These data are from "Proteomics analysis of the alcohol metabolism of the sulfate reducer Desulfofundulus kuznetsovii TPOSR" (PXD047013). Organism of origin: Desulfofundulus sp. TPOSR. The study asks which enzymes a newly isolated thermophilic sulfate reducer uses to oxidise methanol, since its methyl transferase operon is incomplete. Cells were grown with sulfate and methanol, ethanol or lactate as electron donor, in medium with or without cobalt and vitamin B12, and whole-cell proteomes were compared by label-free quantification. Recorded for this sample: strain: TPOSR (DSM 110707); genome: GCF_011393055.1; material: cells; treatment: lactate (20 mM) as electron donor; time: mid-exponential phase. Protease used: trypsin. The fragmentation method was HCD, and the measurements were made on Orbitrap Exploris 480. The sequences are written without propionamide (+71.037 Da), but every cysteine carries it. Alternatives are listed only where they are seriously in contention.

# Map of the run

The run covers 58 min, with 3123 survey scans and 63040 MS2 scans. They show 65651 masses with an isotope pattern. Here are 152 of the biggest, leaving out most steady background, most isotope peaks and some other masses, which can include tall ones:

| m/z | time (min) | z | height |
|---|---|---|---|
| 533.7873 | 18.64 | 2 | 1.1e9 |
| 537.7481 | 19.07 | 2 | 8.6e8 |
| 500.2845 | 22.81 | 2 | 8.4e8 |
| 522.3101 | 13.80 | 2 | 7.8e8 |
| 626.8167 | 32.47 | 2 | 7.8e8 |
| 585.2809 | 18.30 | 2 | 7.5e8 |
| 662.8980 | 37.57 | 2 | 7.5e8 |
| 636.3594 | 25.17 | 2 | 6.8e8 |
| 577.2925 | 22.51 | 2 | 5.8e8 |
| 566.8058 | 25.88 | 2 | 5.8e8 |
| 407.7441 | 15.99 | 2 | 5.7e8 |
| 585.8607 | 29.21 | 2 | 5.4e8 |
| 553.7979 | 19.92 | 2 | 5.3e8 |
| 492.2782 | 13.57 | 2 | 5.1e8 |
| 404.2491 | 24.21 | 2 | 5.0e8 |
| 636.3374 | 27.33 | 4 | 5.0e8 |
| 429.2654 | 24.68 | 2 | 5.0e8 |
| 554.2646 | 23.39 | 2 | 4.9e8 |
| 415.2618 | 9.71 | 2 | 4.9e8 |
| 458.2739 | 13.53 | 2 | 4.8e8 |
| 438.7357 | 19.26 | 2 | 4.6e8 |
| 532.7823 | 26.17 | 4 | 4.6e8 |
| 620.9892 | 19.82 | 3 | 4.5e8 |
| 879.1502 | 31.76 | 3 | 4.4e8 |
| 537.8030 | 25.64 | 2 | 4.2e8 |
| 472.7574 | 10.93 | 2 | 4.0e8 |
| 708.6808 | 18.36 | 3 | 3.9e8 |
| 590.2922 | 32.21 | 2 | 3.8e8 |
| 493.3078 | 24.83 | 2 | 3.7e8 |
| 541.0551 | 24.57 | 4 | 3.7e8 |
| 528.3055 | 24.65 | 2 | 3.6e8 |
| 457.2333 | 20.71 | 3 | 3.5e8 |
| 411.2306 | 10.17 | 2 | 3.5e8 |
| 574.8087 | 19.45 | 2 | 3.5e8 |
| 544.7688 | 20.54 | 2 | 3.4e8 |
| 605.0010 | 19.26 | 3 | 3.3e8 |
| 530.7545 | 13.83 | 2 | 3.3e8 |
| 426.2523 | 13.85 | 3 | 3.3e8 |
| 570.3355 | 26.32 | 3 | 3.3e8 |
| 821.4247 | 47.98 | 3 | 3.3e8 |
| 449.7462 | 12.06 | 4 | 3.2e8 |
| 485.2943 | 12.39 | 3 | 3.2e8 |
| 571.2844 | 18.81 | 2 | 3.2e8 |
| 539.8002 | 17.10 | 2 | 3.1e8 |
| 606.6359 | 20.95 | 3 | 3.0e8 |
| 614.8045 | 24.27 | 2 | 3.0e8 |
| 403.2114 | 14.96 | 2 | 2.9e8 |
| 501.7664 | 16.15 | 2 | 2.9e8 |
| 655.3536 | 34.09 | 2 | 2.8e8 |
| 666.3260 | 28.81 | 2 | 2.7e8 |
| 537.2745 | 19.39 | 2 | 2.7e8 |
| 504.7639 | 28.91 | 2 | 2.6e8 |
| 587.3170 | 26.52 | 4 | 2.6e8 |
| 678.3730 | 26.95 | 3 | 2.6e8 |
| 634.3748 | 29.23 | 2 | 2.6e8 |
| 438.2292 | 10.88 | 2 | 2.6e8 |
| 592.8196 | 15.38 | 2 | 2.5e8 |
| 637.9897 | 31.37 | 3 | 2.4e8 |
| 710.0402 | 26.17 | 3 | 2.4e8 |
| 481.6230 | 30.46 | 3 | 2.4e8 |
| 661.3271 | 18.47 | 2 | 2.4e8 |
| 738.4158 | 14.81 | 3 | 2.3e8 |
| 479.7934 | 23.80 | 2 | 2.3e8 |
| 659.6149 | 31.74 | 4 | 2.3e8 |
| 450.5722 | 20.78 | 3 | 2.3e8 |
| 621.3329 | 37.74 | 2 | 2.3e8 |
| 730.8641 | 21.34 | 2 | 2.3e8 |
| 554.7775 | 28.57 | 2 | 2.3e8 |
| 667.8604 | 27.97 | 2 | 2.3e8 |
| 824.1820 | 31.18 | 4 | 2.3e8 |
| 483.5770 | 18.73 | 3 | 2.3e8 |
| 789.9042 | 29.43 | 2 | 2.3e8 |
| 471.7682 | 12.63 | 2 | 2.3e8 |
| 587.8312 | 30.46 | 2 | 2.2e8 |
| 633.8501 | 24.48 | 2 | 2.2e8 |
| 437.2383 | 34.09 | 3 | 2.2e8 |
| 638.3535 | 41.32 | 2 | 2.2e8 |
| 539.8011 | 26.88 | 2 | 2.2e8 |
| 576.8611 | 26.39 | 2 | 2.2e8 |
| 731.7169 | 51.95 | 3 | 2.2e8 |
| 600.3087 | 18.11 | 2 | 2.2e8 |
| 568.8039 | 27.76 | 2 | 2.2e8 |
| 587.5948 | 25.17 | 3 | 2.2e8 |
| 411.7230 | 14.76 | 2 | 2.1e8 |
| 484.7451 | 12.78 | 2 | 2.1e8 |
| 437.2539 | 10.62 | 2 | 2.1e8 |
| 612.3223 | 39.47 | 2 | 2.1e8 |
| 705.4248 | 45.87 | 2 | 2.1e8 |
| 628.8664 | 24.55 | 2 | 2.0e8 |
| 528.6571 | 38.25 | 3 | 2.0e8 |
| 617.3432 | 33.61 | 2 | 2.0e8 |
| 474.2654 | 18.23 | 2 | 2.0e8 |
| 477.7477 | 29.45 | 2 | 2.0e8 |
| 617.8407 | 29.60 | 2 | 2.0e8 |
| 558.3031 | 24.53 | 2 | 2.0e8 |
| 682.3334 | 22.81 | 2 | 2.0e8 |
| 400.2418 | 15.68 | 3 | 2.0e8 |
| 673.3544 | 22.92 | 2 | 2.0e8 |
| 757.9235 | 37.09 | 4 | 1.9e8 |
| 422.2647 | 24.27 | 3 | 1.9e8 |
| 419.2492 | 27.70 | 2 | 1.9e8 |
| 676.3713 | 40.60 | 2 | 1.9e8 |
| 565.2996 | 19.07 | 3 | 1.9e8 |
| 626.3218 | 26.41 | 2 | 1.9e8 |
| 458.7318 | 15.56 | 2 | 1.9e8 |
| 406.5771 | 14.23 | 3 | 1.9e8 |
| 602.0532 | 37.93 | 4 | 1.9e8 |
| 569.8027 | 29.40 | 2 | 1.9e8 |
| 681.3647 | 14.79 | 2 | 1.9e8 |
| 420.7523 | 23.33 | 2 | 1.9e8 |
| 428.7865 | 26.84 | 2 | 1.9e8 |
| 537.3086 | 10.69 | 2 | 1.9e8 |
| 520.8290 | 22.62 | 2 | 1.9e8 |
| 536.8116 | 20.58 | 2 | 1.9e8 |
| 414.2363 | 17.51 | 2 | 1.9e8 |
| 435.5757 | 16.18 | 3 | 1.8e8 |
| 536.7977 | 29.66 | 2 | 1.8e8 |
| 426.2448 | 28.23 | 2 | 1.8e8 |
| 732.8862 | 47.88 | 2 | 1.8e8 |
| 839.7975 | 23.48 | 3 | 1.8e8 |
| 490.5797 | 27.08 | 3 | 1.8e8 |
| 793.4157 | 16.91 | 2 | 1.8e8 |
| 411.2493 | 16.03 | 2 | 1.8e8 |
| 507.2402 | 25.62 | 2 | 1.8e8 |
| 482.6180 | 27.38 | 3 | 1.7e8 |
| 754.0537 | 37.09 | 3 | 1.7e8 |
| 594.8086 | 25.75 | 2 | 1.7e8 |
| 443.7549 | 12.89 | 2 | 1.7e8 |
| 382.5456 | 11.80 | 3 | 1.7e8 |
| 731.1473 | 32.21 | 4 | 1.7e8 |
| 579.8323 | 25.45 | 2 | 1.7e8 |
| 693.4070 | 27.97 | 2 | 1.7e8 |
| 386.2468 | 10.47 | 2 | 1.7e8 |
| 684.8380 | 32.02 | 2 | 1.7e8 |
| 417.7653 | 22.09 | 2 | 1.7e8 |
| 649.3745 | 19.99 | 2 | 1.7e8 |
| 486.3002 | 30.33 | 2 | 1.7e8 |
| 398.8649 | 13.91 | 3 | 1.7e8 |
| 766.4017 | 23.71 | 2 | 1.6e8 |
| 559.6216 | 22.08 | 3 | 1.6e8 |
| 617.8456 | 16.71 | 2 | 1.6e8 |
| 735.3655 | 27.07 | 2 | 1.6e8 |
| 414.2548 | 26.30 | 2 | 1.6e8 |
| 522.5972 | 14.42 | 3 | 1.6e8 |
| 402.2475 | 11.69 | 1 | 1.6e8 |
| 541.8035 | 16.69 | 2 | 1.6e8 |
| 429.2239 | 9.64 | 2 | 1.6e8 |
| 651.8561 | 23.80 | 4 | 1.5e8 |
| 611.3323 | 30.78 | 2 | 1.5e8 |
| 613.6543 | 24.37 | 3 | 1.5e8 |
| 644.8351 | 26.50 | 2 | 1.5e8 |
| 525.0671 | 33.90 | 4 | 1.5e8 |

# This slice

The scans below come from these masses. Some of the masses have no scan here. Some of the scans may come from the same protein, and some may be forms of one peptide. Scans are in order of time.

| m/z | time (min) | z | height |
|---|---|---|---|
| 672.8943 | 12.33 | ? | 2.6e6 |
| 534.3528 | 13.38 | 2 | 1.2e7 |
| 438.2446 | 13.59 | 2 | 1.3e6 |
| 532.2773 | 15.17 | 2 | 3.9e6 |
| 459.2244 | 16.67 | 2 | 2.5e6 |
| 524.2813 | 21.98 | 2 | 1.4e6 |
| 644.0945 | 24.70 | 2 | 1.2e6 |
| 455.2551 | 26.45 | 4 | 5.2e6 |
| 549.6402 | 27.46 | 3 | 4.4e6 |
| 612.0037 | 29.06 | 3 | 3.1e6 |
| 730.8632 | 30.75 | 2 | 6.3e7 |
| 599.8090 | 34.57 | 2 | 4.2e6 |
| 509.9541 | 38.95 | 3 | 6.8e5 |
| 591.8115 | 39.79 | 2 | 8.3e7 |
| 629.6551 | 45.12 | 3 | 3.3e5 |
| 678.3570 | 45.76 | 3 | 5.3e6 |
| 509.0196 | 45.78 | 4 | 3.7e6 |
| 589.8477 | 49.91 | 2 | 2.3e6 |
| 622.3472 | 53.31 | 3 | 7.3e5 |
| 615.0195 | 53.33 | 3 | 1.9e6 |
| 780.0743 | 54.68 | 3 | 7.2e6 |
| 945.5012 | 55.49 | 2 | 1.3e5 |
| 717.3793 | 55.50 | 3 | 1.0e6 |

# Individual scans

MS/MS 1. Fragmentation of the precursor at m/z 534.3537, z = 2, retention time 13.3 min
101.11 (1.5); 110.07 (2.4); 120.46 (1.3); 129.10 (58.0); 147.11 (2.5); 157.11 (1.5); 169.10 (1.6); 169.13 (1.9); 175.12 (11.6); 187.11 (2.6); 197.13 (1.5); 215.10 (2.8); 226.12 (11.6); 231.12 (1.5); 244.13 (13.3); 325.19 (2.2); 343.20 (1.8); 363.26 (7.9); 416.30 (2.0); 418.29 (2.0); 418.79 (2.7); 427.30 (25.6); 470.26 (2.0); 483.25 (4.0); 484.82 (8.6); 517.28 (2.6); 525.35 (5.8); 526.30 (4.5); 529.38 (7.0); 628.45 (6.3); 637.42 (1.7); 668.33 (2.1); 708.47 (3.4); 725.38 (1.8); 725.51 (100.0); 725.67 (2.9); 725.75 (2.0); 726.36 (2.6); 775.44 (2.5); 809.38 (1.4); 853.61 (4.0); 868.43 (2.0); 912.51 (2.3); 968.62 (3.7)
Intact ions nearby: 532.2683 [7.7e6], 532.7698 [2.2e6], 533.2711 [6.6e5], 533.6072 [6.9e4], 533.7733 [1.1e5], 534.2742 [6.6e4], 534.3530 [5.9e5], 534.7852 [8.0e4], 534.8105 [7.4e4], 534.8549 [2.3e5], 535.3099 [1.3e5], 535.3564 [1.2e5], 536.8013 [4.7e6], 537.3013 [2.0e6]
Peptide call: VDKPVLLKR (0.99)
Assignments:
- 101.11: imm K
- 157.11: y1-H2O
- 169.13: int(PV-CO)
- 175.12: y1
- 187.11: a2
- 197.13: int(PV)
- 215.10: b2
- 244.13: int(DK)
- 325.19: b3-H2O
- 343.20: b3
- 363.26: y6^2
- 416.30: y3
- 418.79: y7-NH3^2
- 427.30: y7^2
- 484.82: y8^2
- 525.35: precursor-H2O^2
- 529.38: y4
- 628.45: y5
- 708.47: y6-NH3
- 725.51: y6
- 853.61: y7
- 968.62: y8

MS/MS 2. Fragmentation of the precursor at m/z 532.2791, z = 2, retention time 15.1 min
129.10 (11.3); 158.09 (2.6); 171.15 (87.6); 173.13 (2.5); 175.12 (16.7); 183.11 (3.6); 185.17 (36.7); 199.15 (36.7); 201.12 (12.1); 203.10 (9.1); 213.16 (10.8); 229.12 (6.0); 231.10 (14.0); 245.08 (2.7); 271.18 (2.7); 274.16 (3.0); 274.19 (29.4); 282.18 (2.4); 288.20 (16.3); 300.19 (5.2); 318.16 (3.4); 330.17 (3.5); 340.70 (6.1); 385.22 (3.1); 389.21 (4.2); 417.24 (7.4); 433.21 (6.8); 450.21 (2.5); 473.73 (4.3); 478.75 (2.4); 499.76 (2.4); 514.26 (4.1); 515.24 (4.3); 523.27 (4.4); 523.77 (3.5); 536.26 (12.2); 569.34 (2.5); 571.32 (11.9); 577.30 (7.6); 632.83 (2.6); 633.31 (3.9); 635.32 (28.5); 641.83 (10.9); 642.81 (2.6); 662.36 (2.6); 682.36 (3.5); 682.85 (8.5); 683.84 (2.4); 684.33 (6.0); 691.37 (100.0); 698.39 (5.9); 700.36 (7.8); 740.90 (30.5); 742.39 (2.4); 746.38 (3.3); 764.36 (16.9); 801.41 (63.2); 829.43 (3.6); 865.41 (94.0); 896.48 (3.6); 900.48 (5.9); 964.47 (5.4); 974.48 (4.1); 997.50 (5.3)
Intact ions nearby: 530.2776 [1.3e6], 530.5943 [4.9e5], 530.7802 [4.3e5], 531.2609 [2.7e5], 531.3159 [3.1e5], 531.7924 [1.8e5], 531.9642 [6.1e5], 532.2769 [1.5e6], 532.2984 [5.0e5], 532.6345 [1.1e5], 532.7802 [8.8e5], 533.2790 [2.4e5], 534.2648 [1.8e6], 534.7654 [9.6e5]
Peptide call: VVTEVM[Oxidation]DVR (0.99)
Assignments:
- 158.09: y1-NH3
- 171.15: a2
- 173.13: int(VT-CO)
- 175.12: y1
- 183.11: int(VT-H2O)
- 199.15: b2
- 201.12: int(VT)
- 203.10: int(TE-CO)
- 229.12: int(EV)
- 231.10: int(TE)
- 274.19: y2
- 282.18: b3-H2O
- 300.19: b3
- 318.16: y5^2
- 330.17: int(VTE)
- 389.21: y3
- 433.21: y7^2
- 473.73: y8-H2O^2
- 523.27: precursor-H2O^2
- 523.77: precursor-NH3^2
- 536.26: y4
- 571.32: y5-CH4SO
- 635.32: y5
- 700.36: y6-CH4SO
- 764.36: y6
- 801.41: y7-CH4SO
- 865.41: y7
- 900.48: y8-CH4SO
- 964.47: y8

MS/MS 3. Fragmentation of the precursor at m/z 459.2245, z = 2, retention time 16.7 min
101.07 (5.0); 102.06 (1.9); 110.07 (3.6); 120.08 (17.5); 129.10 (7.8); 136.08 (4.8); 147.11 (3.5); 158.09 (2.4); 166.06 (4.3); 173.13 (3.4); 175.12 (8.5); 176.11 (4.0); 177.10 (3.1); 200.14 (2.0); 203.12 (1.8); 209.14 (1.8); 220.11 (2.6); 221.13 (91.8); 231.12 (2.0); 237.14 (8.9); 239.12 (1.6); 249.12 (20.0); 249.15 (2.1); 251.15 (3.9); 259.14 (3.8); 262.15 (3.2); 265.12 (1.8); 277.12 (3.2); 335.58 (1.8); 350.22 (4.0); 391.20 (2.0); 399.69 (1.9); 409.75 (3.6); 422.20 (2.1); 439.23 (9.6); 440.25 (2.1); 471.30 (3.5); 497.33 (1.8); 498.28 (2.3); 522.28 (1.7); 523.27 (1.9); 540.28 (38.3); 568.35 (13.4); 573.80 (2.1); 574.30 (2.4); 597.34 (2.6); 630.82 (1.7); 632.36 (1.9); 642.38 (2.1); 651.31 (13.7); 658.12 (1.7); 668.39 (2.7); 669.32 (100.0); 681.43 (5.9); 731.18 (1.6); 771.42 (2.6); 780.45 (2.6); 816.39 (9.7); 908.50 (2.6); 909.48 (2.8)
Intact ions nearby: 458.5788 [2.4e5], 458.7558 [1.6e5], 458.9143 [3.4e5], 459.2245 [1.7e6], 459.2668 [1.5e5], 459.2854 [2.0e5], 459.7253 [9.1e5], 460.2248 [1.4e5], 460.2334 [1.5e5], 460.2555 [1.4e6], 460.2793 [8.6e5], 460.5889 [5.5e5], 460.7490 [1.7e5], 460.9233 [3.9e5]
Peptide call: TFETYTR (0.99)
Assignments:
- 102.06: imm E
- 120.08: imm F
- 136.08: imm Y
- 158.09: y1-NH3
- 175.12: y1
- 221.13: a2
- 231.12: b2-H2O
- 249.12: b2
- 259.14: y2-NH3
- 265.12: int(TY)
- 277.12: int(FE)
- 399.69: y6-H2O^2
- 422.20: y3-NH3
- 439.23: y3
- 540.28: y4
- 651.31: y5-H2O
- 669.32: y5
- 816.39: y6

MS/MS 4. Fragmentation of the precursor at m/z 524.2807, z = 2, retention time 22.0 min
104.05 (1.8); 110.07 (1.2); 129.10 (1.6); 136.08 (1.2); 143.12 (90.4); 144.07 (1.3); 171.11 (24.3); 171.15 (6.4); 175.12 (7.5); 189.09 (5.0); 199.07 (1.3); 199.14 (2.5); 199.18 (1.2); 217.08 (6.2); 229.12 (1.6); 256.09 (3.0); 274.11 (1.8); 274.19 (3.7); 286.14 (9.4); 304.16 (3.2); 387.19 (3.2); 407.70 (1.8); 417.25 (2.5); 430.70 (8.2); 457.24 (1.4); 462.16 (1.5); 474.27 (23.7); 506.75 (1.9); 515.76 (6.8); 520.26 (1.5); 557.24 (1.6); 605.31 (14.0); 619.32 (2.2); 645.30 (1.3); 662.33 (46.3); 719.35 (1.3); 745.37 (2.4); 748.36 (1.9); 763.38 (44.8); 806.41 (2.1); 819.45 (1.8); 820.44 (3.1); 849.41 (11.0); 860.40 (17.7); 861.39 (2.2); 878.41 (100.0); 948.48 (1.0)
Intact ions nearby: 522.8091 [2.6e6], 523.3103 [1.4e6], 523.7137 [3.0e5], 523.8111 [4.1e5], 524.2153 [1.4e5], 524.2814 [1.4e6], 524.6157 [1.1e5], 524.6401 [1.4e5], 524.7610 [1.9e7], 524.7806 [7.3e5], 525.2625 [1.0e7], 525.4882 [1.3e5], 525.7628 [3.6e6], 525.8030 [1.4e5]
Relative to scan 2, this peptide measures about 16.00 Da lighter. Shared peaks include that scan's b2, y1 and y2. Shifted by that mass: scan 2's y4 to 520.26, y5 to 619.32, y6 to 748.36, y7 to 849.41, y8 to 948.48.
Peptide call: VVTEVMDVR (0.90)
Assignments:
- 104.05: imm M
- 171.15: a2
- 175.12: y1
- 199.14: b2
- 274.19: y2
- 520.26: y4
- 619.32: y5
- 748.36: y6
- 849.41: y7
- 948.48: y8

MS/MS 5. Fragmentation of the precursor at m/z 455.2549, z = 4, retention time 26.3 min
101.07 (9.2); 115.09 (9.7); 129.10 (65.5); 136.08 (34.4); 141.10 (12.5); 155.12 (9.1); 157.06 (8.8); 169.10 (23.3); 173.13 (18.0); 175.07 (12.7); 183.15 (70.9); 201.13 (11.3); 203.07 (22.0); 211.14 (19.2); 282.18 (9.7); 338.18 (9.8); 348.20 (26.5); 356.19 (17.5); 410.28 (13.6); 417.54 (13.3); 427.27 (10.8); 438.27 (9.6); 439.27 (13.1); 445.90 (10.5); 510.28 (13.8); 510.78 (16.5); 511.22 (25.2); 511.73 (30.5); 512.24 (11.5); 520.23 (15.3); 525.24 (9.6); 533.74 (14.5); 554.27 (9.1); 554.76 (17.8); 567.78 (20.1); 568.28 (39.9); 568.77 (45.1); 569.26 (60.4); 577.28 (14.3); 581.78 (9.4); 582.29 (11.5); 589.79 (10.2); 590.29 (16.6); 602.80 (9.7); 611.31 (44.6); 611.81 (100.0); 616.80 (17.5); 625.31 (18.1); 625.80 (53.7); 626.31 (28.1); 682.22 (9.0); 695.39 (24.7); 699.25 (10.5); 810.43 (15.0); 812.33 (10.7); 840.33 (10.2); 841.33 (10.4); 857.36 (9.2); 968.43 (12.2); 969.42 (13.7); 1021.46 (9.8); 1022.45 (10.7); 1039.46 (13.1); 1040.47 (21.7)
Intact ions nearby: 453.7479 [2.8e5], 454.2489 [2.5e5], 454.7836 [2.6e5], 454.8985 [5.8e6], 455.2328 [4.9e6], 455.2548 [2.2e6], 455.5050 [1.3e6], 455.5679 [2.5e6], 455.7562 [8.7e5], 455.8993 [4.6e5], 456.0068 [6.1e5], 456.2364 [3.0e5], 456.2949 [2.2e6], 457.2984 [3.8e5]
Peptide call: YLSHLPVVVDPSHGIGK (0.60)
Assignments:
- 129.10: y1-H2O
- 136.08: imm Y
- 348.20: y7^2
- 356.19: b6^2
- 695.39: y7
- 810.43: y8

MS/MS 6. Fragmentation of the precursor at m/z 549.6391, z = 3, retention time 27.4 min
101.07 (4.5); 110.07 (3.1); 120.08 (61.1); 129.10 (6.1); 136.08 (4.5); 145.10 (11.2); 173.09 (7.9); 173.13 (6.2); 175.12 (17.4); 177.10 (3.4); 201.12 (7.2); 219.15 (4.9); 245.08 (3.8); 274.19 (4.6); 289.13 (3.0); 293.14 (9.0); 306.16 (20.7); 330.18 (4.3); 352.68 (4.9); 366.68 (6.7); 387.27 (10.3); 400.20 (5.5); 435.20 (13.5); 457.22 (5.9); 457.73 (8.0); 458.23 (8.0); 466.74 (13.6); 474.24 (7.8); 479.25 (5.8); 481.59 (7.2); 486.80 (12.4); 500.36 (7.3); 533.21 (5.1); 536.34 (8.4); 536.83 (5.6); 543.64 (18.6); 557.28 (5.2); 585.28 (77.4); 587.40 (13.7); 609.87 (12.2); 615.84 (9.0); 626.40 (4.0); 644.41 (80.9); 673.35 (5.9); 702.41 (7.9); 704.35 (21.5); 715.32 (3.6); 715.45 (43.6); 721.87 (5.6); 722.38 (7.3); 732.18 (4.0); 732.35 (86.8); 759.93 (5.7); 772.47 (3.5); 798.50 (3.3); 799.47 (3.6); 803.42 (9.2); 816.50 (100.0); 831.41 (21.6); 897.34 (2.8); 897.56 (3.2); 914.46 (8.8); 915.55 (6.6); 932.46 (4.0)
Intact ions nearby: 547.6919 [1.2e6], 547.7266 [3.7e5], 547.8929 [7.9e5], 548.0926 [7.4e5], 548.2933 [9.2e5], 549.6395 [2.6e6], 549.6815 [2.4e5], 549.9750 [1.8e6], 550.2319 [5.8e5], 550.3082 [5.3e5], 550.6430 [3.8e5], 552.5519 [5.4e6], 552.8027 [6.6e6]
Peptide call: RQDGQFVTAGSILVR (0.99)
Assignments:
- 101.07: imm Q
- 120.08: imm F
- 145.10: int(TA-CO)
- 173.09: int(TA)
- 173.13: int(VT-CO)
- 175.12: y1
- 201.12: int(VT)
- 274.19: y2
- 293.14: b5^2
- 366.68: b6^2
- 387.27: y3
- 400.20: b3
- 457.22: b4
- 457.73: b8-H2O^2
- 458.23: b8-NH3^2
- 466.74: b8^2
- 500.36: y4
- 543.64: precursor-H2O^3
- 557.28: a5
- 585.28: b5
- 587.40: y5
- 615.84: y12-NH3^2
- 626.40: y6-H2O
- 644.41: y6
- 704.35: a6
- 715.32: b6-NH3
- 715.45: y7
- 732.35: b6
- 799.47: y8-NH3
- 803.42: a7
- 816.50: y8
- 831.41: b7
- 897.56: y9-H2O
- 914.46: b8-H2O
- 932.46: b8

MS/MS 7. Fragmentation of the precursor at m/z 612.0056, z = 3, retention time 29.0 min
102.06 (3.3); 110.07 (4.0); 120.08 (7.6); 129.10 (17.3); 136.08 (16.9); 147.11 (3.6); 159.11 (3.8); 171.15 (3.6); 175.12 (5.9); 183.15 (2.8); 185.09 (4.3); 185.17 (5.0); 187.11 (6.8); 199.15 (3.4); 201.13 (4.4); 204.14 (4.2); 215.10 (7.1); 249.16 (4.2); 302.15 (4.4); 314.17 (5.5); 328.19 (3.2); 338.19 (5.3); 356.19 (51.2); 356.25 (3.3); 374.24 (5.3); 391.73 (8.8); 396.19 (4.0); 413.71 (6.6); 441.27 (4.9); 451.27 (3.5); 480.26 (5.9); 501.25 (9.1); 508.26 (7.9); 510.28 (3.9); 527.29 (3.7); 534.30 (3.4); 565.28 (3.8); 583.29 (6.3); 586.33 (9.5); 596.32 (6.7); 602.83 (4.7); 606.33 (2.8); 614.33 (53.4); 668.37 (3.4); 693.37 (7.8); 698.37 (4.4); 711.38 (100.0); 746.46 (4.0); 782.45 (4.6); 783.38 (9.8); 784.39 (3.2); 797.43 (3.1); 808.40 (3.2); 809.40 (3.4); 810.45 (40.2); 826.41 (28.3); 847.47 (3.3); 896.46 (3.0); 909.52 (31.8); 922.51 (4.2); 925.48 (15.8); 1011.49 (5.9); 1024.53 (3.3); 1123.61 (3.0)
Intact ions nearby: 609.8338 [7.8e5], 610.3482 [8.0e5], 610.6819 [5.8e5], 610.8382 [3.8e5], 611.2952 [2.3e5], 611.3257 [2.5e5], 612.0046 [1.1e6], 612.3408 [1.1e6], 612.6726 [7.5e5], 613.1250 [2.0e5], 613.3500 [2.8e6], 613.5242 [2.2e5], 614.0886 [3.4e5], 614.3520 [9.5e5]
Peptide call: YLSHLPVVVDP[Oxidation]SHGIGK (0.75); YLSHLPVVVDPSH[Oxidation]GIGK (0.10)
Localization is not certain.
Assignments for the leading candidate:
- 110.07: imm H
- 129.10: y1-H2O
- 136.08: imm Y
- 147.11: y1
- 159.11: y3^2
- 171.15: int(VV-CO)
- 187.11: y2-NH3
- 199.15: int(VV)
- 201.13: int(LS)
- 204.14: y2
- 215.10: int(VD)
- 249.16: a2
- 314.17: int(VVD)
- 338.19: int(LSH)
- 356.19: b6^2
- 374.24: y4
- 413.71: y8^2
- 451.27: int(LSHL)
- 501.25: b4
- 508.26: int(P[Oxidation]SHGI)
- 565.28: int(P[Oxidation]SHGIG)
- 586.33: a5
- 596.32: b5-H2O
- 606.33: precursor-NH3^3
- 614.33: b5
- 693.37: b6-H2O
- 711.38: b6
- 808.40: y8-H2O
- 810.45: b7
- 826.41: y8
- 909.52: b8
- 925.48: y9
- 1024.53: y10
- 1123.61: b10

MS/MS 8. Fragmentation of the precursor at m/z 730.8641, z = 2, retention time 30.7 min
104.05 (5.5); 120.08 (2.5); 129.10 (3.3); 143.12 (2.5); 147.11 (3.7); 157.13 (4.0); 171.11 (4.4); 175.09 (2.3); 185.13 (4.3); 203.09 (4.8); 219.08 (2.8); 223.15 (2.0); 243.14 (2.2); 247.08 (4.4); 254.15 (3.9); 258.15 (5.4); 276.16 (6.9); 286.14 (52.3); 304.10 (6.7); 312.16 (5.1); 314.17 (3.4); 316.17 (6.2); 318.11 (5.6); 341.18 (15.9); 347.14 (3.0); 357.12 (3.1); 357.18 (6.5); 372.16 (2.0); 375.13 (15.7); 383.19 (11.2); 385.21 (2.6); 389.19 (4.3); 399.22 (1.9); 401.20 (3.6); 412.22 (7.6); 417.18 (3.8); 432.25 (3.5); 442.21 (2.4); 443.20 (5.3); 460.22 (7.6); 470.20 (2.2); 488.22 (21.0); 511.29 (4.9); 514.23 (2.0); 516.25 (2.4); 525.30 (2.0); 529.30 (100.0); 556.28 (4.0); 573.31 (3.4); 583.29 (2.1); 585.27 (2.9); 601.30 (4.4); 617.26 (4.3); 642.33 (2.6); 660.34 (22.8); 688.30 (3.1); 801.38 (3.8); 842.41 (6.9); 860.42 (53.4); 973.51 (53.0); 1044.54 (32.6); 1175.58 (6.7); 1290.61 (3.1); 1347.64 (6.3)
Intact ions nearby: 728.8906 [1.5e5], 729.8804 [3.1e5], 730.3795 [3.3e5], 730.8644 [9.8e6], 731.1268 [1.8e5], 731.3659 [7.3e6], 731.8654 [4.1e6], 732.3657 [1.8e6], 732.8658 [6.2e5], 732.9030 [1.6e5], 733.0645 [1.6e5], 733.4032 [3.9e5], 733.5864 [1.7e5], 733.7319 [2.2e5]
Peptide call: LGDMALEAMPGVEK (0.99)
Assignments:
- 104.05: imm M
- 129.10: y1-H2O
- 143.12: a2
- 147.11: y1
- 157.13: int(AL-CO)
- 171.11: b2
- 175.09: int(MA-CO)
- 185.13: int(AL)
- 203.09: int(MA)
- 219.08: int(DM-CO)
- 243.14: int(LE)
- 247.08: int(DM)
- 254.15: int(PGV)
- 258.15: a3
- 276.16: y2
- 286.14: b3
- 304.10: int(GDM)
- 314.17: int(ALE)
- 316.17: int(MAL)
- 318.11: int(DMA)
- 375.13: int(GDMA)
- 383.19: int(PGVE)
- 389.19: a4
- 417.18: b4
- 432.25: y4
- 460.22: a5
- 470.20: b5-H2O
- 488.22: b5
- 511.29: y5-H2O
- 529.30: y5
- 573.31: a6
- 583.29: b6-H2O
- 601.30: b6
- 642.33: y6-H2O
- 660.34: y6
- 801.38: b8
- 842.41: y8-H2O
- 860.42: y8
- 973.51: y9
- 1044.54: y10
- 1175.58: y11
- 1290.61: y12
- 1347.64: y13

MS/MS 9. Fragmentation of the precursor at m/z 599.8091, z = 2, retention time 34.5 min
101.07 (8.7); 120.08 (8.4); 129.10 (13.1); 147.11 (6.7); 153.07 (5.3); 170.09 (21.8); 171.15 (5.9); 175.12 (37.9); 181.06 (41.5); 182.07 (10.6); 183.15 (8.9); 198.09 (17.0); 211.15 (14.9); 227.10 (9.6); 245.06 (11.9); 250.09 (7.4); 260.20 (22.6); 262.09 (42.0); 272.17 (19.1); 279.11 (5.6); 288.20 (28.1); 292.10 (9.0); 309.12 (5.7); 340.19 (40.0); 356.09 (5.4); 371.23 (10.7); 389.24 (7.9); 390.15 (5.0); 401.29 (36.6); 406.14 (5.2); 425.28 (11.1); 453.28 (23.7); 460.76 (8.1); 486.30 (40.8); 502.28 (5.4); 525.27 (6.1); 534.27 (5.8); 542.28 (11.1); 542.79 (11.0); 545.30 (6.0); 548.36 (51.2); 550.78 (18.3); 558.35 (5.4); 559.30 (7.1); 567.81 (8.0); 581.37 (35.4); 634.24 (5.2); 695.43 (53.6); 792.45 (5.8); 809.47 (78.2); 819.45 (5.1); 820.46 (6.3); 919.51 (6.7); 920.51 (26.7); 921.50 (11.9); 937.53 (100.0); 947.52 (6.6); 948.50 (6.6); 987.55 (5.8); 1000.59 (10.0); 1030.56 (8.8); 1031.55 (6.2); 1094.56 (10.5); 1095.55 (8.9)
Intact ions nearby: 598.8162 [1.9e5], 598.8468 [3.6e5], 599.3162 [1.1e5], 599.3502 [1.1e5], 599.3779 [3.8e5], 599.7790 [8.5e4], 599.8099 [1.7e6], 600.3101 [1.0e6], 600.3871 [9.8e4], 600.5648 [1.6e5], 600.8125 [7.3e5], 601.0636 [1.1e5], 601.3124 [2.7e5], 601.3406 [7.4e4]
Peptide call: NM[Oxidation]QNFFLLR (0.99)
Assignments:
- 101.07: imm Q
- 120.08: imm F
- 175.12: y1
- 198.09: b2-CH4SO
- 245.06: b2-NH3
- 262.09: b2
- 288.20: y2
- 390.15: b3
- 401.29: y3
- 534.27: y8-NH3^2
- 548.36: y4
- 567.81: precursor-CH4SO^2
- 634.24: b5-NH3
- 695.43: y5
- 792.45: y6-NH3
- 809.47: y6
- 920.51: y7-NH3
- 937.53: y7

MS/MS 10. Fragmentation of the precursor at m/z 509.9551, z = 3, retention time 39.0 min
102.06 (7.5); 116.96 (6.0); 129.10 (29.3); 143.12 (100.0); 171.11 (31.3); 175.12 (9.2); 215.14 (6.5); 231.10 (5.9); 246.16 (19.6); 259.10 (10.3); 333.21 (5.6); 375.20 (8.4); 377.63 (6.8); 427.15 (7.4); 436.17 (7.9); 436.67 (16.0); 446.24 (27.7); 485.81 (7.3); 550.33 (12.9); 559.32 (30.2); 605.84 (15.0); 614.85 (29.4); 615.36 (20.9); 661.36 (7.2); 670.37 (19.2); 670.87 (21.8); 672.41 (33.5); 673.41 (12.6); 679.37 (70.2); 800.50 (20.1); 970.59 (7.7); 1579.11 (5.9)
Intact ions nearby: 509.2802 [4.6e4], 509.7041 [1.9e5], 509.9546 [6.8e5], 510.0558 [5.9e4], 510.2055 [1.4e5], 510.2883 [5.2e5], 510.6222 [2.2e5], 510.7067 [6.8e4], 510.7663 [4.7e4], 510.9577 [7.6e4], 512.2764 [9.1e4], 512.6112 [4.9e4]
Peptide call: GLEEEGLKLLAEAR (0.99)
Assignments:
- 102.06: imm E
- 143.12: a2
- 171.11: b2
- 175.12: y1
- 231.10: int(EE-CO)
- 246.16: y2
- 259.10: int(EE)
- 375.20: y3
- 446.24: y4
- 485.81: y9^2
- 550.33: y10^2
- 559.32: y5
- 605.84: y11-H2O^2
- 614.85: y11^2
- 670.37: y12-H2O^2
- 670.87: y12-H2O^2 isotope
- 672.41: y6
- 679.37: y12^2
- 800.50: y7
- 970.59: y9

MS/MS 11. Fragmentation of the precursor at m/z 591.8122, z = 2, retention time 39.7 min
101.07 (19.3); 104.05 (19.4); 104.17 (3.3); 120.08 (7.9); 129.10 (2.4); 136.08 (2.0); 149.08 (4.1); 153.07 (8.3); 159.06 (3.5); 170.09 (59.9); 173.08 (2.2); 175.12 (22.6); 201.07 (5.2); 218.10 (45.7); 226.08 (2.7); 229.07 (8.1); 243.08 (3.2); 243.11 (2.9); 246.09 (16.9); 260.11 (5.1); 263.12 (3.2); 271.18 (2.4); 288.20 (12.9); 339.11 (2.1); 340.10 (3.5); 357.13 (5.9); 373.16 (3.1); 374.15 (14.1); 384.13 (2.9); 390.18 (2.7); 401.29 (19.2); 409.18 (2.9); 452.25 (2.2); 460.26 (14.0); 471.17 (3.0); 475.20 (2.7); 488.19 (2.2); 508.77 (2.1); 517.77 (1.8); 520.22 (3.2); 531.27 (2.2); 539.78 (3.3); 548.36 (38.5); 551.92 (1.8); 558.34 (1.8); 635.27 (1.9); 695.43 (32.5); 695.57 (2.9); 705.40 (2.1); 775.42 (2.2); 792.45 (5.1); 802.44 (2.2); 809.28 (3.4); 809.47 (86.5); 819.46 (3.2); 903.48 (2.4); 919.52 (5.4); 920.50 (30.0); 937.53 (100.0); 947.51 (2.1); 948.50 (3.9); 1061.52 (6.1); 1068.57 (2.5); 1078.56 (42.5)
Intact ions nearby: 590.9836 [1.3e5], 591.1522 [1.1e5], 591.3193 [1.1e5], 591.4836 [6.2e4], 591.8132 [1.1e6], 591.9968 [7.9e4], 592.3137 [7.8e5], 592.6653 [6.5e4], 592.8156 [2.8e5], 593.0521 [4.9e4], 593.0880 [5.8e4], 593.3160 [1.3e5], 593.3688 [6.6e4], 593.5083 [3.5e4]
Compared with scan 9, the neutral mass is about 15.99 Da lighter. Shared peaks include that scan's y1, y2, y3, y4, y5, y6 and y7. Shifted by that mass: that scan's b2 to 246.09, b3 to 374.15.
Peptide call: NMQNFFLLR (0.99)
Assignments:
- 101.07: imm Q
- 104.05: imm M
- 120.08: imm F
- 175.12: y1
- 218.10: a2
- 229.07: b2-NH3
- 243.11: int(QN)
- 246.09: b2
- 260.11: int(MQ)
- 271.18: y2-NH3
- 288.20: y2
- 357.13: b3-NH3
- 374.15: b3
- 390.18: int(QNF)
- 401.29: y3
- 471.17: b4-NH3
- 488.19: b4
- 548.36: y4
- 635.27: b5
- 695.43: y5
- 792.45: y6-NH3
- 809.47: y6
- 920.50: y7-NH3
- 937.53: y7
- 1068.57: y8

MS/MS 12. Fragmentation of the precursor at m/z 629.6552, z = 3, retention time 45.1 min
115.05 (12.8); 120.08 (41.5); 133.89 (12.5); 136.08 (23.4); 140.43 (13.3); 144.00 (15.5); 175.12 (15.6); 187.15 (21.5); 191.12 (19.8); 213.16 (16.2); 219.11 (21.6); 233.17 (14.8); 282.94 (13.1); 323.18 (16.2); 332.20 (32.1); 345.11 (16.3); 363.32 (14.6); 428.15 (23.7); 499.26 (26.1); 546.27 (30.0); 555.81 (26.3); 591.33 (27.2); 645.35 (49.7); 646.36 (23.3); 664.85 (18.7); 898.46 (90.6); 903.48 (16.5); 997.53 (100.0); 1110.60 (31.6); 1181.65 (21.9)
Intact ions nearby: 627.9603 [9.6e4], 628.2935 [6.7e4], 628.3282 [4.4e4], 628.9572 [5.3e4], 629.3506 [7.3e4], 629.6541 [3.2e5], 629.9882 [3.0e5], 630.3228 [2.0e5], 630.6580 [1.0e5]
Peptide call: GGDDTLFALVD[Dehydrated]GVVSFHR (0.85)
Assignments:
- 115.05: b2
- 120.08: imm F
- 175.12: y1
- 213.16: int(LV)
- 219.11: int(FA)
- 323.18: y5^2
- 332.20: int(LFA)
- 345.11: b4
- 428.15: b5-H2O
- 499.26: y9^2
- 546.27: y4
- 555.81: y10^2
- 591.33: y11^2
- 645.35: y5
- 664.85: y12^2
- 898.46: y8
- 997.53: y9
- 1110.60: y10
- 1181.65: y11

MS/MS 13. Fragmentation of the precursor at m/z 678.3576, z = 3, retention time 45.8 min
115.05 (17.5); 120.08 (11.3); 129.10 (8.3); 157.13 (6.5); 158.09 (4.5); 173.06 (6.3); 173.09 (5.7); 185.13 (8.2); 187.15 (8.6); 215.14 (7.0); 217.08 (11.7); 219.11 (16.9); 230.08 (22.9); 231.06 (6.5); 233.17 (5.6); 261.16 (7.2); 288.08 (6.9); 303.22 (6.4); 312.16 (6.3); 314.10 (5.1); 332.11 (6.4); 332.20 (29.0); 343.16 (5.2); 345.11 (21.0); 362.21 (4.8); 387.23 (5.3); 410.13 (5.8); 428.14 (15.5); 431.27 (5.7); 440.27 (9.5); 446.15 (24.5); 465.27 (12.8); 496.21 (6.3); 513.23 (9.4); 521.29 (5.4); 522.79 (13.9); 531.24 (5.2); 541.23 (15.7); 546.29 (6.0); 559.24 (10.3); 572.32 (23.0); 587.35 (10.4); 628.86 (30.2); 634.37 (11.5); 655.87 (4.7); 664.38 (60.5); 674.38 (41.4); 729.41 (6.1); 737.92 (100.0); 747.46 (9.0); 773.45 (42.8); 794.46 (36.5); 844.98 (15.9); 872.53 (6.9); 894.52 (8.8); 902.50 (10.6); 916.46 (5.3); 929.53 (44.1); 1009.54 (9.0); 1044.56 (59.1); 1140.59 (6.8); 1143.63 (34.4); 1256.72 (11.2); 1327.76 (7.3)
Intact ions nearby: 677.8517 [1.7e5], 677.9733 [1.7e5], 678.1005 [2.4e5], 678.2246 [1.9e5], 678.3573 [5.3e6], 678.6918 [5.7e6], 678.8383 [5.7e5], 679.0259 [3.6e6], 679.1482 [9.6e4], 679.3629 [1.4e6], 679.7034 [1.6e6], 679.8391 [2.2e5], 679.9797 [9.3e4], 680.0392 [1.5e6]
Against scan 12, the neutral mass is about 146.11 Da heavier. Shared peaks include scan 12's b2 and b4. Shifted by that mass, divided by the ion's charge: that scan's y8 to 1044.56 (y9 here), y9 to 1143.63 (y10 here), y9^2 to 572.32 (y10^2 here), y10 to 1256.72 (y11 here), y10^2 to 628.86 (y11^2 here).
Peptide call: GGDDTLFALVDGVVSFHRK (0.99)
Assignments:
- 115.05: b2
- 120.08: imm F
- 129.10: y1-H2O
- 157.13: int(AL-CO)
- 173.06: int(GD)
- 185.13: int(AL)
- 187.15: int(TL-CO)
- 215.14: int(TL)
- 219.11: int(FA)
- 230.08: b3
- 231.06: int(DD)
- 233.17: int(LF-CO)
- 261.16: int(LF)
- 288.08: int(GDD)
- 303.22: y2
- 314.10: int(DDT-H2O)
- 332.11: int(DDT)
- 332.20: int(LFA)
- 345.11: b4
- 362.21: int(TLF)
- 387.23: y6^2
- 428.14: b5-H2O
- 431.27: int(FALV)
- 440.27: y3
- 446.15: b5
- 465.27: y8^2
- 522.79: y9^2
- 531.24: a6
- 541.23: b6-H2O
- 559.24: b6
- 572.32: y10^2
- 587.35: y4
- 628.86: y11^2
- 655.87: y12-NH3^2
- 664.38: y12^2
- 674.38: y5
- 729.41: y13-NH3^2
- 737.92: y13^2
- 773.45: y6
- 794.46: y14^2
- 844.98: y15^2
- 902.50: y16^2
- 929.53: y8
- 1044.56: y9
- 1143.63: y10
- 1256.72: y11
- 1327.76: y12
Apparently also in the isolation window: TDMDFLIQFAR/2 at m/z 678.84, with b2 217.08, y4 521.29, y5 634.37, y7 894.52, y9 1140.59

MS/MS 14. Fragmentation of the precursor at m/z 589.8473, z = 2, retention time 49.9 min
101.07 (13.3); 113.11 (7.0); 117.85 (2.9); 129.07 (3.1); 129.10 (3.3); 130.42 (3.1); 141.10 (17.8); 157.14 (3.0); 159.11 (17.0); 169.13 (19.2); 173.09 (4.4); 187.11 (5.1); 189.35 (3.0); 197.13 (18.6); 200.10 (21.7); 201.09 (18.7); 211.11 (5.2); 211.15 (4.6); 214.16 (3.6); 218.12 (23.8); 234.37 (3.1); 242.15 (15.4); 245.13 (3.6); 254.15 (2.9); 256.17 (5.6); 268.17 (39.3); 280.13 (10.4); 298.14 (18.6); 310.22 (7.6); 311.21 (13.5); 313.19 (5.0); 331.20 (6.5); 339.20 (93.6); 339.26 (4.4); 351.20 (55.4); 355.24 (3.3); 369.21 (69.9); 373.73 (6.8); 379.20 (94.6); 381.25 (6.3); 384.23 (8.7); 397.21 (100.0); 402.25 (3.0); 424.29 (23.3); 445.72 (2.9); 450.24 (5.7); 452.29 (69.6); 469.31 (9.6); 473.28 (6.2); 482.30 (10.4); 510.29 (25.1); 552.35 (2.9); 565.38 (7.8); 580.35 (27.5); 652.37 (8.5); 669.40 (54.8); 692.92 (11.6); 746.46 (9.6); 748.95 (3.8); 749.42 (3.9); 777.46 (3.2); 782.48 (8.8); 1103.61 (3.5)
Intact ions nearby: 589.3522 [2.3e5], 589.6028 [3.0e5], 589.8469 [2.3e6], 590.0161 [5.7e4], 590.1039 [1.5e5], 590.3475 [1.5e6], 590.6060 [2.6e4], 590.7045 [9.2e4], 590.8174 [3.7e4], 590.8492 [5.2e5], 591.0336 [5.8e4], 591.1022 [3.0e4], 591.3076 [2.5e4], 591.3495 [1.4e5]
Peptide call: [Gln->pyro-Glu]-QVSVIPVAALQA (0.99)
Assignments:
- 101.07: imm Q
- 200.10: y2-H2O
- 201.09: y2-NH3
- 211.11: b2
- 218.12: y2
- 242.15: int(VAA)
- 256.17: int(AAL)
- 268.17: int(PVA)
- 280.13: b3-H2O
- 298.14: b3
- 310.22: int(VIP)
- 313.19: y3-H2O
- 331.20: y3
- 339.20: int(PVAA)
- 355.24: int(VAAL)
- 369.21: a4
- 379.20: b4-H2O
- 381.25: int(IPVA)
- 384.23: y4-H2O
- 397.21: b4
- 452.29: int(PVAAL)
- 473.28: y5
- 482.30: a5
- 510.29: b5
- 580.35: int(PVAALQ)
- 652.37: y7-NH3
- 669.40: y7
- 777.46: b8
- 782.48: y8

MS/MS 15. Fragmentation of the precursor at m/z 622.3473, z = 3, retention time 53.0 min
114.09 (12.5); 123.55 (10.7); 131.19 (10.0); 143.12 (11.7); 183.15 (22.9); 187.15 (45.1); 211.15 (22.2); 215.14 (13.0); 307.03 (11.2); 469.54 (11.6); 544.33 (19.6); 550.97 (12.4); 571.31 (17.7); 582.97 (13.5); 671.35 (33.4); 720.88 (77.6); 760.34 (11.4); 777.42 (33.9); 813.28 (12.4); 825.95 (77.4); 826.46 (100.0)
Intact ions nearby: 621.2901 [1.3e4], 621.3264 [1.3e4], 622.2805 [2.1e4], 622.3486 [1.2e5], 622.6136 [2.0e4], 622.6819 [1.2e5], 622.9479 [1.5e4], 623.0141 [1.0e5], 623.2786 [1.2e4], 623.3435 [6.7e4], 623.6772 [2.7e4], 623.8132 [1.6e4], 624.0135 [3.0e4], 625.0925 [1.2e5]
Peptide call: TLPLVAEYADILQIGAR, carrying a sodium ion in place of a proton (+21.982 Da) at an undetermined site (0.40)
Assignments:
- 183.15: int(LP-CO)
- 187.15: a2
- 211.15: int(LP)
- 215.14: b2
- 544.33: y5
- 550.97: y15^3
- 571.31: y10^2
- 671.35: y12^2
- 720.88: y13^2
- 777.42: y14^2
- 825.95: y15^2
- 826.46: y15^2 isotope

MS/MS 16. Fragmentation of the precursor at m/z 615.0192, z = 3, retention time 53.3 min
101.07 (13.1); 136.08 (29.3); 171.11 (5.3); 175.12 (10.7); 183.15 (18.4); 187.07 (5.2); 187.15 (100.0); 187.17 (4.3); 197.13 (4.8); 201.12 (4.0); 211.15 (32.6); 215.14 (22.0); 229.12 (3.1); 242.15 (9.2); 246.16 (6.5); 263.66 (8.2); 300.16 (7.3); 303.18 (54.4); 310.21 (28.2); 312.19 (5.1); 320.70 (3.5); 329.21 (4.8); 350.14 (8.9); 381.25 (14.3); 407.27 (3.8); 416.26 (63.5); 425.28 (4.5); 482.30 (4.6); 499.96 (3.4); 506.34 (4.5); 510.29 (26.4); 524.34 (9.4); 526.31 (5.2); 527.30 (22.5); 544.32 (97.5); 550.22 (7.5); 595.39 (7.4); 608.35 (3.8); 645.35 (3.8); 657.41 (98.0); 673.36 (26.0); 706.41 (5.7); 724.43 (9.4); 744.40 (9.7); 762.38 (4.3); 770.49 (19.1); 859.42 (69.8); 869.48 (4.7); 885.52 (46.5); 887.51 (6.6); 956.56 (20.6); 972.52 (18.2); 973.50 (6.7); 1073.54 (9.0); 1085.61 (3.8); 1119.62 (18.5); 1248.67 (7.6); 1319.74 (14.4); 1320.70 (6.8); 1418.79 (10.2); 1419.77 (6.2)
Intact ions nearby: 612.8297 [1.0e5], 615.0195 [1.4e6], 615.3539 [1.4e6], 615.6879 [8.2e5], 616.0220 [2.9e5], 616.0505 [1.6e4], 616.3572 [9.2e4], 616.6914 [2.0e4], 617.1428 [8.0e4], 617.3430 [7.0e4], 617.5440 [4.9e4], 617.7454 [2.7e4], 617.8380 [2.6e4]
Peptide call: TLPLVAEYADILQIGAR (0.99)
Assignments:
- 101.07: imm Q
- 136.08: imm Y
- 171.11: int(VA)
- 175.12: y1
- 183.15: int(LP-CO)
- 187.07: int(AD)
- 187.15: a2
- 197.13: b2-H2O
- 201.12: int(DI-CO)
- 211.15: int(LP)
- 215.14: b2
- 229.12: int(DI)
- 242.15: int(LQ)
- 246.16: y2
- 300.16: int(VAE)
- 303.18: y3
- 310.21: int(PLV)
- 312.19: b3
- 320.70: y6-NH3^2
- 329.21: y6^2
- 350.14: int(YAD)
- 381.25: int(PLVA)
- 407.27: b4-H2O
- 416.26: y4
- 425.28: b4
- 506.34: b5-H2O
- 510.29: int(PLVAE)
- 524.34: b5
- 527.30: y5-NH3
- 544.32: y5
- 595.39: b6
- 657.41: y6
- 673.36: int(PLVAEY)
- 706.41: b7-H2O
- 724.43: b7
- 770.49: y7
- 869.48: b8-H2O
- 885.52: y8
- 956.56: y9
- 1073.54: b10
- 1119.62: y10
- 1248.67: y11
- 1418.79: y13

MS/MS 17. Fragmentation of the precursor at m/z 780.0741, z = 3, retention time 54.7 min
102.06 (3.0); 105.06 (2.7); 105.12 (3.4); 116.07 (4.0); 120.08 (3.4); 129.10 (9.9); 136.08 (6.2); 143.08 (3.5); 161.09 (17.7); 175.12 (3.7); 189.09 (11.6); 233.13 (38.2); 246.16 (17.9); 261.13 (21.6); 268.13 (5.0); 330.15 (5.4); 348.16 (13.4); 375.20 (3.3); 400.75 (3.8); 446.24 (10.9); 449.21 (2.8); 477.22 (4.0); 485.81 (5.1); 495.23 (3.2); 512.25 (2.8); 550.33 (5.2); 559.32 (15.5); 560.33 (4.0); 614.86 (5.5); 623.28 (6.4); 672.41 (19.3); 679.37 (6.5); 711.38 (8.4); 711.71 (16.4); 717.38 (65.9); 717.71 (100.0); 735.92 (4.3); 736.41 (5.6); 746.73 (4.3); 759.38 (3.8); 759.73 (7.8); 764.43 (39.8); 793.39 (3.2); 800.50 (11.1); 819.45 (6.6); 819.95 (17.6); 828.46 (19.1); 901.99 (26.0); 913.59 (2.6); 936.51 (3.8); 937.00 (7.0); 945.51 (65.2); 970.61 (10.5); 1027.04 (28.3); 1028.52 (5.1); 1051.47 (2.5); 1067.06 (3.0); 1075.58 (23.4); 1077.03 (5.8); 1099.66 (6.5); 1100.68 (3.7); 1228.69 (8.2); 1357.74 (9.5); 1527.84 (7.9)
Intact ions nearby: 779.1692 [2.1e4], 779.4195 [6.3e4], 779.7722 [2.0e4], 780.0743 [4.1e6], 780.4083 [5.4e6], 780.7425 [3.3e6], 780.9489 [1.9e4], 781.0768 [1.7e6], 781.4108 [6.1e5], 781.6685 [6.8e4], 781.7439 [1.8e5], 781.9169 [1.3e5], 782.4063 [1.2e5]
Against scan 10, the neutral mass is about 810.36 Da heavier. The peaks in common include scan 10's y5, y6, y7, y9, y9^2, y10^2, y11^2 and y12^2.
Peptide call: TSPYSFQGLEEEGLKLLAEAR (0.99)
Assignments:
- 102.06: imm E
- 120.08: imm F
- 136.08: imm Y
- 161.09: a2
- 175.12: y1
- 189.09: b2
- 233.13: int(PY-CO)
- 246.16: y2
- 261.13: int(PY)
- 268.13: b3-H2O
- 330.15: int(SPY-H2O)
- 348.16: int(SPY)
- 375.20: y3
- 400.75: y7^2
- 446.24: y4
- 485.81: y9^2
- 495.23: int(PYSF)
- 550.33: y10^2
- 559.32: y5
- 614.86: y11^2
- 623.28: int(PYSFQ)
- 672.41: y6
- 679.37: y12^2
- 717.38: y19^3
- 717.71: y19^3 isotope
- 735.92: y13^2
- 736.41: y13^2 isotope
- 764.43: y14^2
- 800.50: y7
- 819.45: y15-H2O^2
- 819.95: y15-NH3^2
- 828.46: y15^2
- 901.99: y16^2
- 913.59: y8
- 937.00: y17-NH3^2
- 945.51: y17^2
- 970.61: y9
- 1027.04: y18^2
- 1067.06: y19-NH3^2
- 1075.58: y19^2
- 1099.66: y10
- 1228.69: y11
- 1357.74: y12
- 1527.84: y14

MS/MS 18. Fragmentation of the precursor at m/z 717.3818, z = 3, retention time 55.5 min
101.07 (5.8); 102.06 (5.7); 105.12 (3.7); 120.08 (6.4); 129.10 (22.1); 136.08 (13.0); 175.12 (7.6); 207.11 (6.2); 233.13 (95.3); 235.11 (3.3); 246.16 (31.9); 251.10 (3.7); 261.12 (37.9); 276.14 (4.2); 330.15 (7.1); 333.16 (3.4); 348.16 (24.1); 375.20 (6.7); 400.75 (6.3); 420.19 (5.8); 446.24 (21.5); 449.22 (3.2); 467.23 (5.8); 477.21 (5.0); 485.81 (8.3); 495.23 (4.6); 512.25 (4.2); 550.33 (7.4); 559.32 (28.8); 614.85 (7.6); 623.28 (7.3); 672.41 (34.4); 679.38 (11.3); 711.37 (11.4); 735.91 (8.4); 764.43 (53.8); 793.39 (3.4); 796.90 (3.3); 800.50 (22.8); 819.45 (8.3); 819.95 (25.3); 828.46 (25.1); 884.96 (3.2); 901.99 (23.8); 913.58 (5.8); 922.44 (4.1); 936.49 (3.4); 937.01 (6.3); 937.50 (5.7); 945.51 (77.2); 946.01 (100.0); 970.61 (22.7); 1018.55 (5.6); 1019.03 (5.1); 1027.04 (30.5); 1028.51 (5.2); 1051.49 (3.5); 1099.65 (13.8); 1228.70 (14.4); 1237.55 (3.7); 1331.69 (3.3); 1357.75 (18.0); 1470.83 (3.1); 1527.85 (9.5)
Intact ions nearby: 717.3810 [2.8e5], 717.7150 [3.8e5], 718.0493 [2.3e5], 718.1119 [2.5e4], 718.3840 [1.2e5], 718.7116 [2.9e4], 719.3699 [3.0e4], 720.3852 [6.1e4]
Compared with scan 17, the neutral mass is about 188.08 Da lighter. The peaks in common include that scan's y12^2, y13^2, y14, y14^2, y15^2, y16^2, y17^2 and y18^2.
Peptide call: PYSFQGLEEEGLKLLAEAR (0.99)
Assignments:
- 101.07: imm Q
- 102.06: imm E
- 120.08: imm F
- 136.08: imm Y
- 175.12: y1
- 207.11: int(SF-CO)
- 233.13: a2
- 235.11: int(SF)
- 246.16: y2
- 251.10: int(YS)
- 261.12: b2
- 276.14: int(FQ)
- 330.15: b3-H2O
- 333.16: int(FQG)
- 348.16: b3
- 375.20: y3
- 400.75: y7^2
- 420.19: int(SFQG)
- 446.24: y4
- 467.23: a4
- 477.21: b4-H2O
- 485.81: y9^2
- 495.23: b4
- 550.33: y10^2
- 559.32: y5
- 614.85: y11^2
- 623.28: b5
- 672.41: y6
- 679.38: y12^2
- 711.37: precursor-H2O^3
- 735.91: y13^2
- 764.43: y14^2
- 793.39: b7
- 800.50: y7
- 819.45: y15-H2O^2
- 819.95: y15-NH3^2
- 828.46: y15^2
- 901.99: y16^2
- 913.58: y8
- 922.44: b8
- 936.49: y17-H2O^2
- 945.51: y17^2
- 946.01: y17^2 isotope
- 970.61: y9
- 1027.04: y18^2
- 1051.49: b9
- 1099.65: y10
- 1228.70: y11
- 1237.55: b11
- 1357.75: y12
- 1470.83: y13
- 1527.85: y14

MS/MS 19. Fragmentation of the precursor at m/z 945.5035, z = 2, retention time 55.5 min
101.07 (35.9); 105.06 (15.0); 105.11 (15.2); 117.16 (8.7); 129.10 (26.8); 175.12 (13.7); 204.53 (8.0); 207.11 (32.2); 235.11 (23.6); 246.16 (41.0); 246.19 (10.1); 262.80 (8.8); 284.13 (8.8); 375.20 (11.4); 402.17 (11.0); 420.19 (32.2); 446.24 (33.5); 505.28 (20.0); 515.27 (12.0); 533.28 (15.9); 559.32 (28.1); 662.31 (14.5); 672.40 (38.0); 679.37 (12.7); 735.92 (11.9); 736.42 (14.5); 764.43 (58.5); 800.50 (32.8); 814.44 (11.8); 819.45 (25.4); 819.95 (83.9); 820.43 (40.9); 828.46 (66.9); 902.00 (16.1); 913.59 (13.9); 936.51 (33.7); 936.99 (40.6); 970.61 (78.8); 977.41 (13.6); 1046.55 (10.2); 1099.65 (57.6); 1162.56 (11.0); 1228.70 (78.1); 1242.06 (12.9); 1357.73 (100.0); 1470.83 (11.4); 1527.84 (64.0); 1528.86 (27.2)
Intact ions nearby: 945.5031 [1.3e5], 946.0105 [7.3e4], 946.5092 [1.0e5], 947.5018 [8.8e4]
Against scan 18, the neutral mass is about 260.13 Da lighter. The two peak together, so the shorter may have broken off the longer in the ion source. Recurring here: scan 18's y12, y12^2, y13, y13^2, y14, y14^2, y15^2 and y16^2. Moved by the same mass: scan 18's b8 to 662.31 (b6 here), b11 to 977.41 (b9 here).
Peptide call: SFQGLEEEGLKLLAEAR (0.99)
Assignments:
- 101.07: imm Q
- 175.12: y1
- 207.11: a2
- 235.11: b2
- 246.16: y2
- 375.20: y3
- 402.17: b4-H2O
- 420.19: b4
- 446.24: y4
- 505.28: a5
- 515.27: b5-H2O
- 533.28: b5
- 559.32: y5
- 662.31: b6
- 672.40: y6
- 679.37: y12^2
- 735.92: y13^2
- 736.42: y13^2 isotope
- 764.43: y14^2
- 800.50: y7
- 819.45: y15-H2O^2
- 819.95: y15-NH3^2
- 828.46: y15^2
- 902.00: y16^2
- 913.59: y8
- 936.51: precursor-H2O^2
- 936.99: precursor-NH3^2
- 970.61: y9
- 977.41: b9
- 1099.65: y10
- 1228.70: y11
- 1357.73: y12
- 1470.83: y13
- 1527.84: y14

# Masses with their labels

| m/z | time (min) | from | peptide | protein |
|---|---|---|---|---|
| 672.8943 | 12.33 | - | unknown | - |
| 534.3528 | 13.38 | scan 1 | VDKPVLLKR | 3-deoxy-D-arabinoheptulosonate-7-phosphate synthase (A0A1M6HH23) |
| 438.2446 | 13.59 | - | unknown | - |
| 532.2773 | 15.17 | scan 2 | VVTEVM[Oxidation]DVR | 3-deoxy-D-arabinoheptulosonate-7-phosphate synthase (A0A1M6HH23) |
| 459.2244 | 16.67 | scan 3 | TFETYTR | a variant or close relative of 3-deoxy-D-arabinoheptulosonate-7-phosphate synthase (A0A1M6HH23) |
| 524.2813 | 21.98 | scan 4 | VVTEVMDVR | 3-deoxy-D-arabinoheptulosonate-7-phosphate synthase (A0A1M6HH23) |
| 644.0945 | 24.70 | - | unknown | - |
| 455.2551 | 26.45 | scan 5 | YLSHLPVVVDPSHGIGK (uncertain) | 3-deoxy-D-arabinoheptulosonate-7-phosphate synthase (A0A1M6HH23), if the peptide is right |
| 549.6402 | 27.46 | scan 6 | RQDGQFVTAGSILVR | rpmA |
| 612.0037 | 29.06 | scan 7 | YLSHLPVVVDP[Oxidation]SHGIGK (site uncertain) | 3-deoxy-D-arabinoheptulosonate-7-phosphate synthase (A0A1M6HH23) |
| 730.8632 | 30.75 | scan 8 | LGDMALEAMPGVEK | 3-deoxy-D-arabinoheptulosonate-7-phosphate synthase (A0A1M6HH23) |
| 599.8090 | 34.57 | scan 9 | NM[Oxidation]QNFFLLR | 3-deoxy-D-arabinoheptulosonate-7-phosphate synthase (A0A1M6HH23) |
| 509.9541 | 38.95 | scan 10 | GLEEEGLKLLAEAR | 3-deoxy-D-arabinoheptulosonate-7-phosphate synthase (A0A1M6HH23) |
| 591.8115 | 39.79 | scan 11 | NMQNFFLLR | 3-deoxy-D-arabinoheptulosonate-7-phosphate synthase (A0A1M6HH23) |
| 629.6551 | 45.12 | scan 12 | GGDDTLFALVD[Dehydrated]GVVSFHR | rpmA |
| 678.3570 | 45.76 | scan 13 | GGDDTLFALVDGVVSFHRK | rpmA |
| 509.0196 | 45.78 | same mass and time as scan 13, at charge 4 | GGDDTLFALVDGVVSFHRK | rpmA |
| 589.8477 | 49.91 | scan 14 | [Gln->pyro-Glu]-QVSVIPVAALQA | rpmA |
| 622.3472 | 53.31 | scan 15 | TLPLVAEYADILQIGAR with a sodium ion in place of a proton (+21.982 Da) (unlocalised) (only a guess) | 3-deoxy-D-arabinoheptulosonate-7-phosphate synthase (A0A1M6HH23), if the peptide is right |
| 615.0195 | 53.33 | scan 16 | TLPLVAEYADILQIGAR | 3-deoxy-D-arabinoheptulosonate-7-phosphate synthase (A0A1M6HH23) |
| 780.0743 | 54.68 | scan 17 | TSPYSFQGLEEEGLKLLAEAR | 3-deoxy-D-arabinoheptulosonate-7-phosphate synthase (A0A1M6HH23) |
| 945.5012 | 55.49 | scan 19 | SFQGLEEEGLKLLAEAR | 3-deoxy-D-arabinoheptulosonate-7-phosphate synthase (A0A1M6HH23) |
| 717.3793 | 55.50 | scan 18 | PYSFQGLEEEGLKLLAEAR | 3-deoxy-D-arabinoheptulosonate-7-phosphate synthase (A0A1M6HH23) |

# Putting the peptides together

- Scans 1, 2, 3, 4, 7, 8, 9, 10, 11, 16, 17, 18 and 19: 11 peptides of 3-deoxy-D-arabinoheptulosonate-7-phosphate synthase (SAMN02745219_02016, A0A1M6HH23, Desulfofundulus thermosubterraneus) or of its close relatives. Scans 5 and 15 may belong here too.
- Scans 6, 12, 13 and 14: 4 peptides of Large ribosomal subunit protein bL27 (rpmA, A0A1M6FIC6, Desulfofundulus thermosubterraneus). These scans cover residues 25-39, 54-72 and 78-89 of its 89 residues.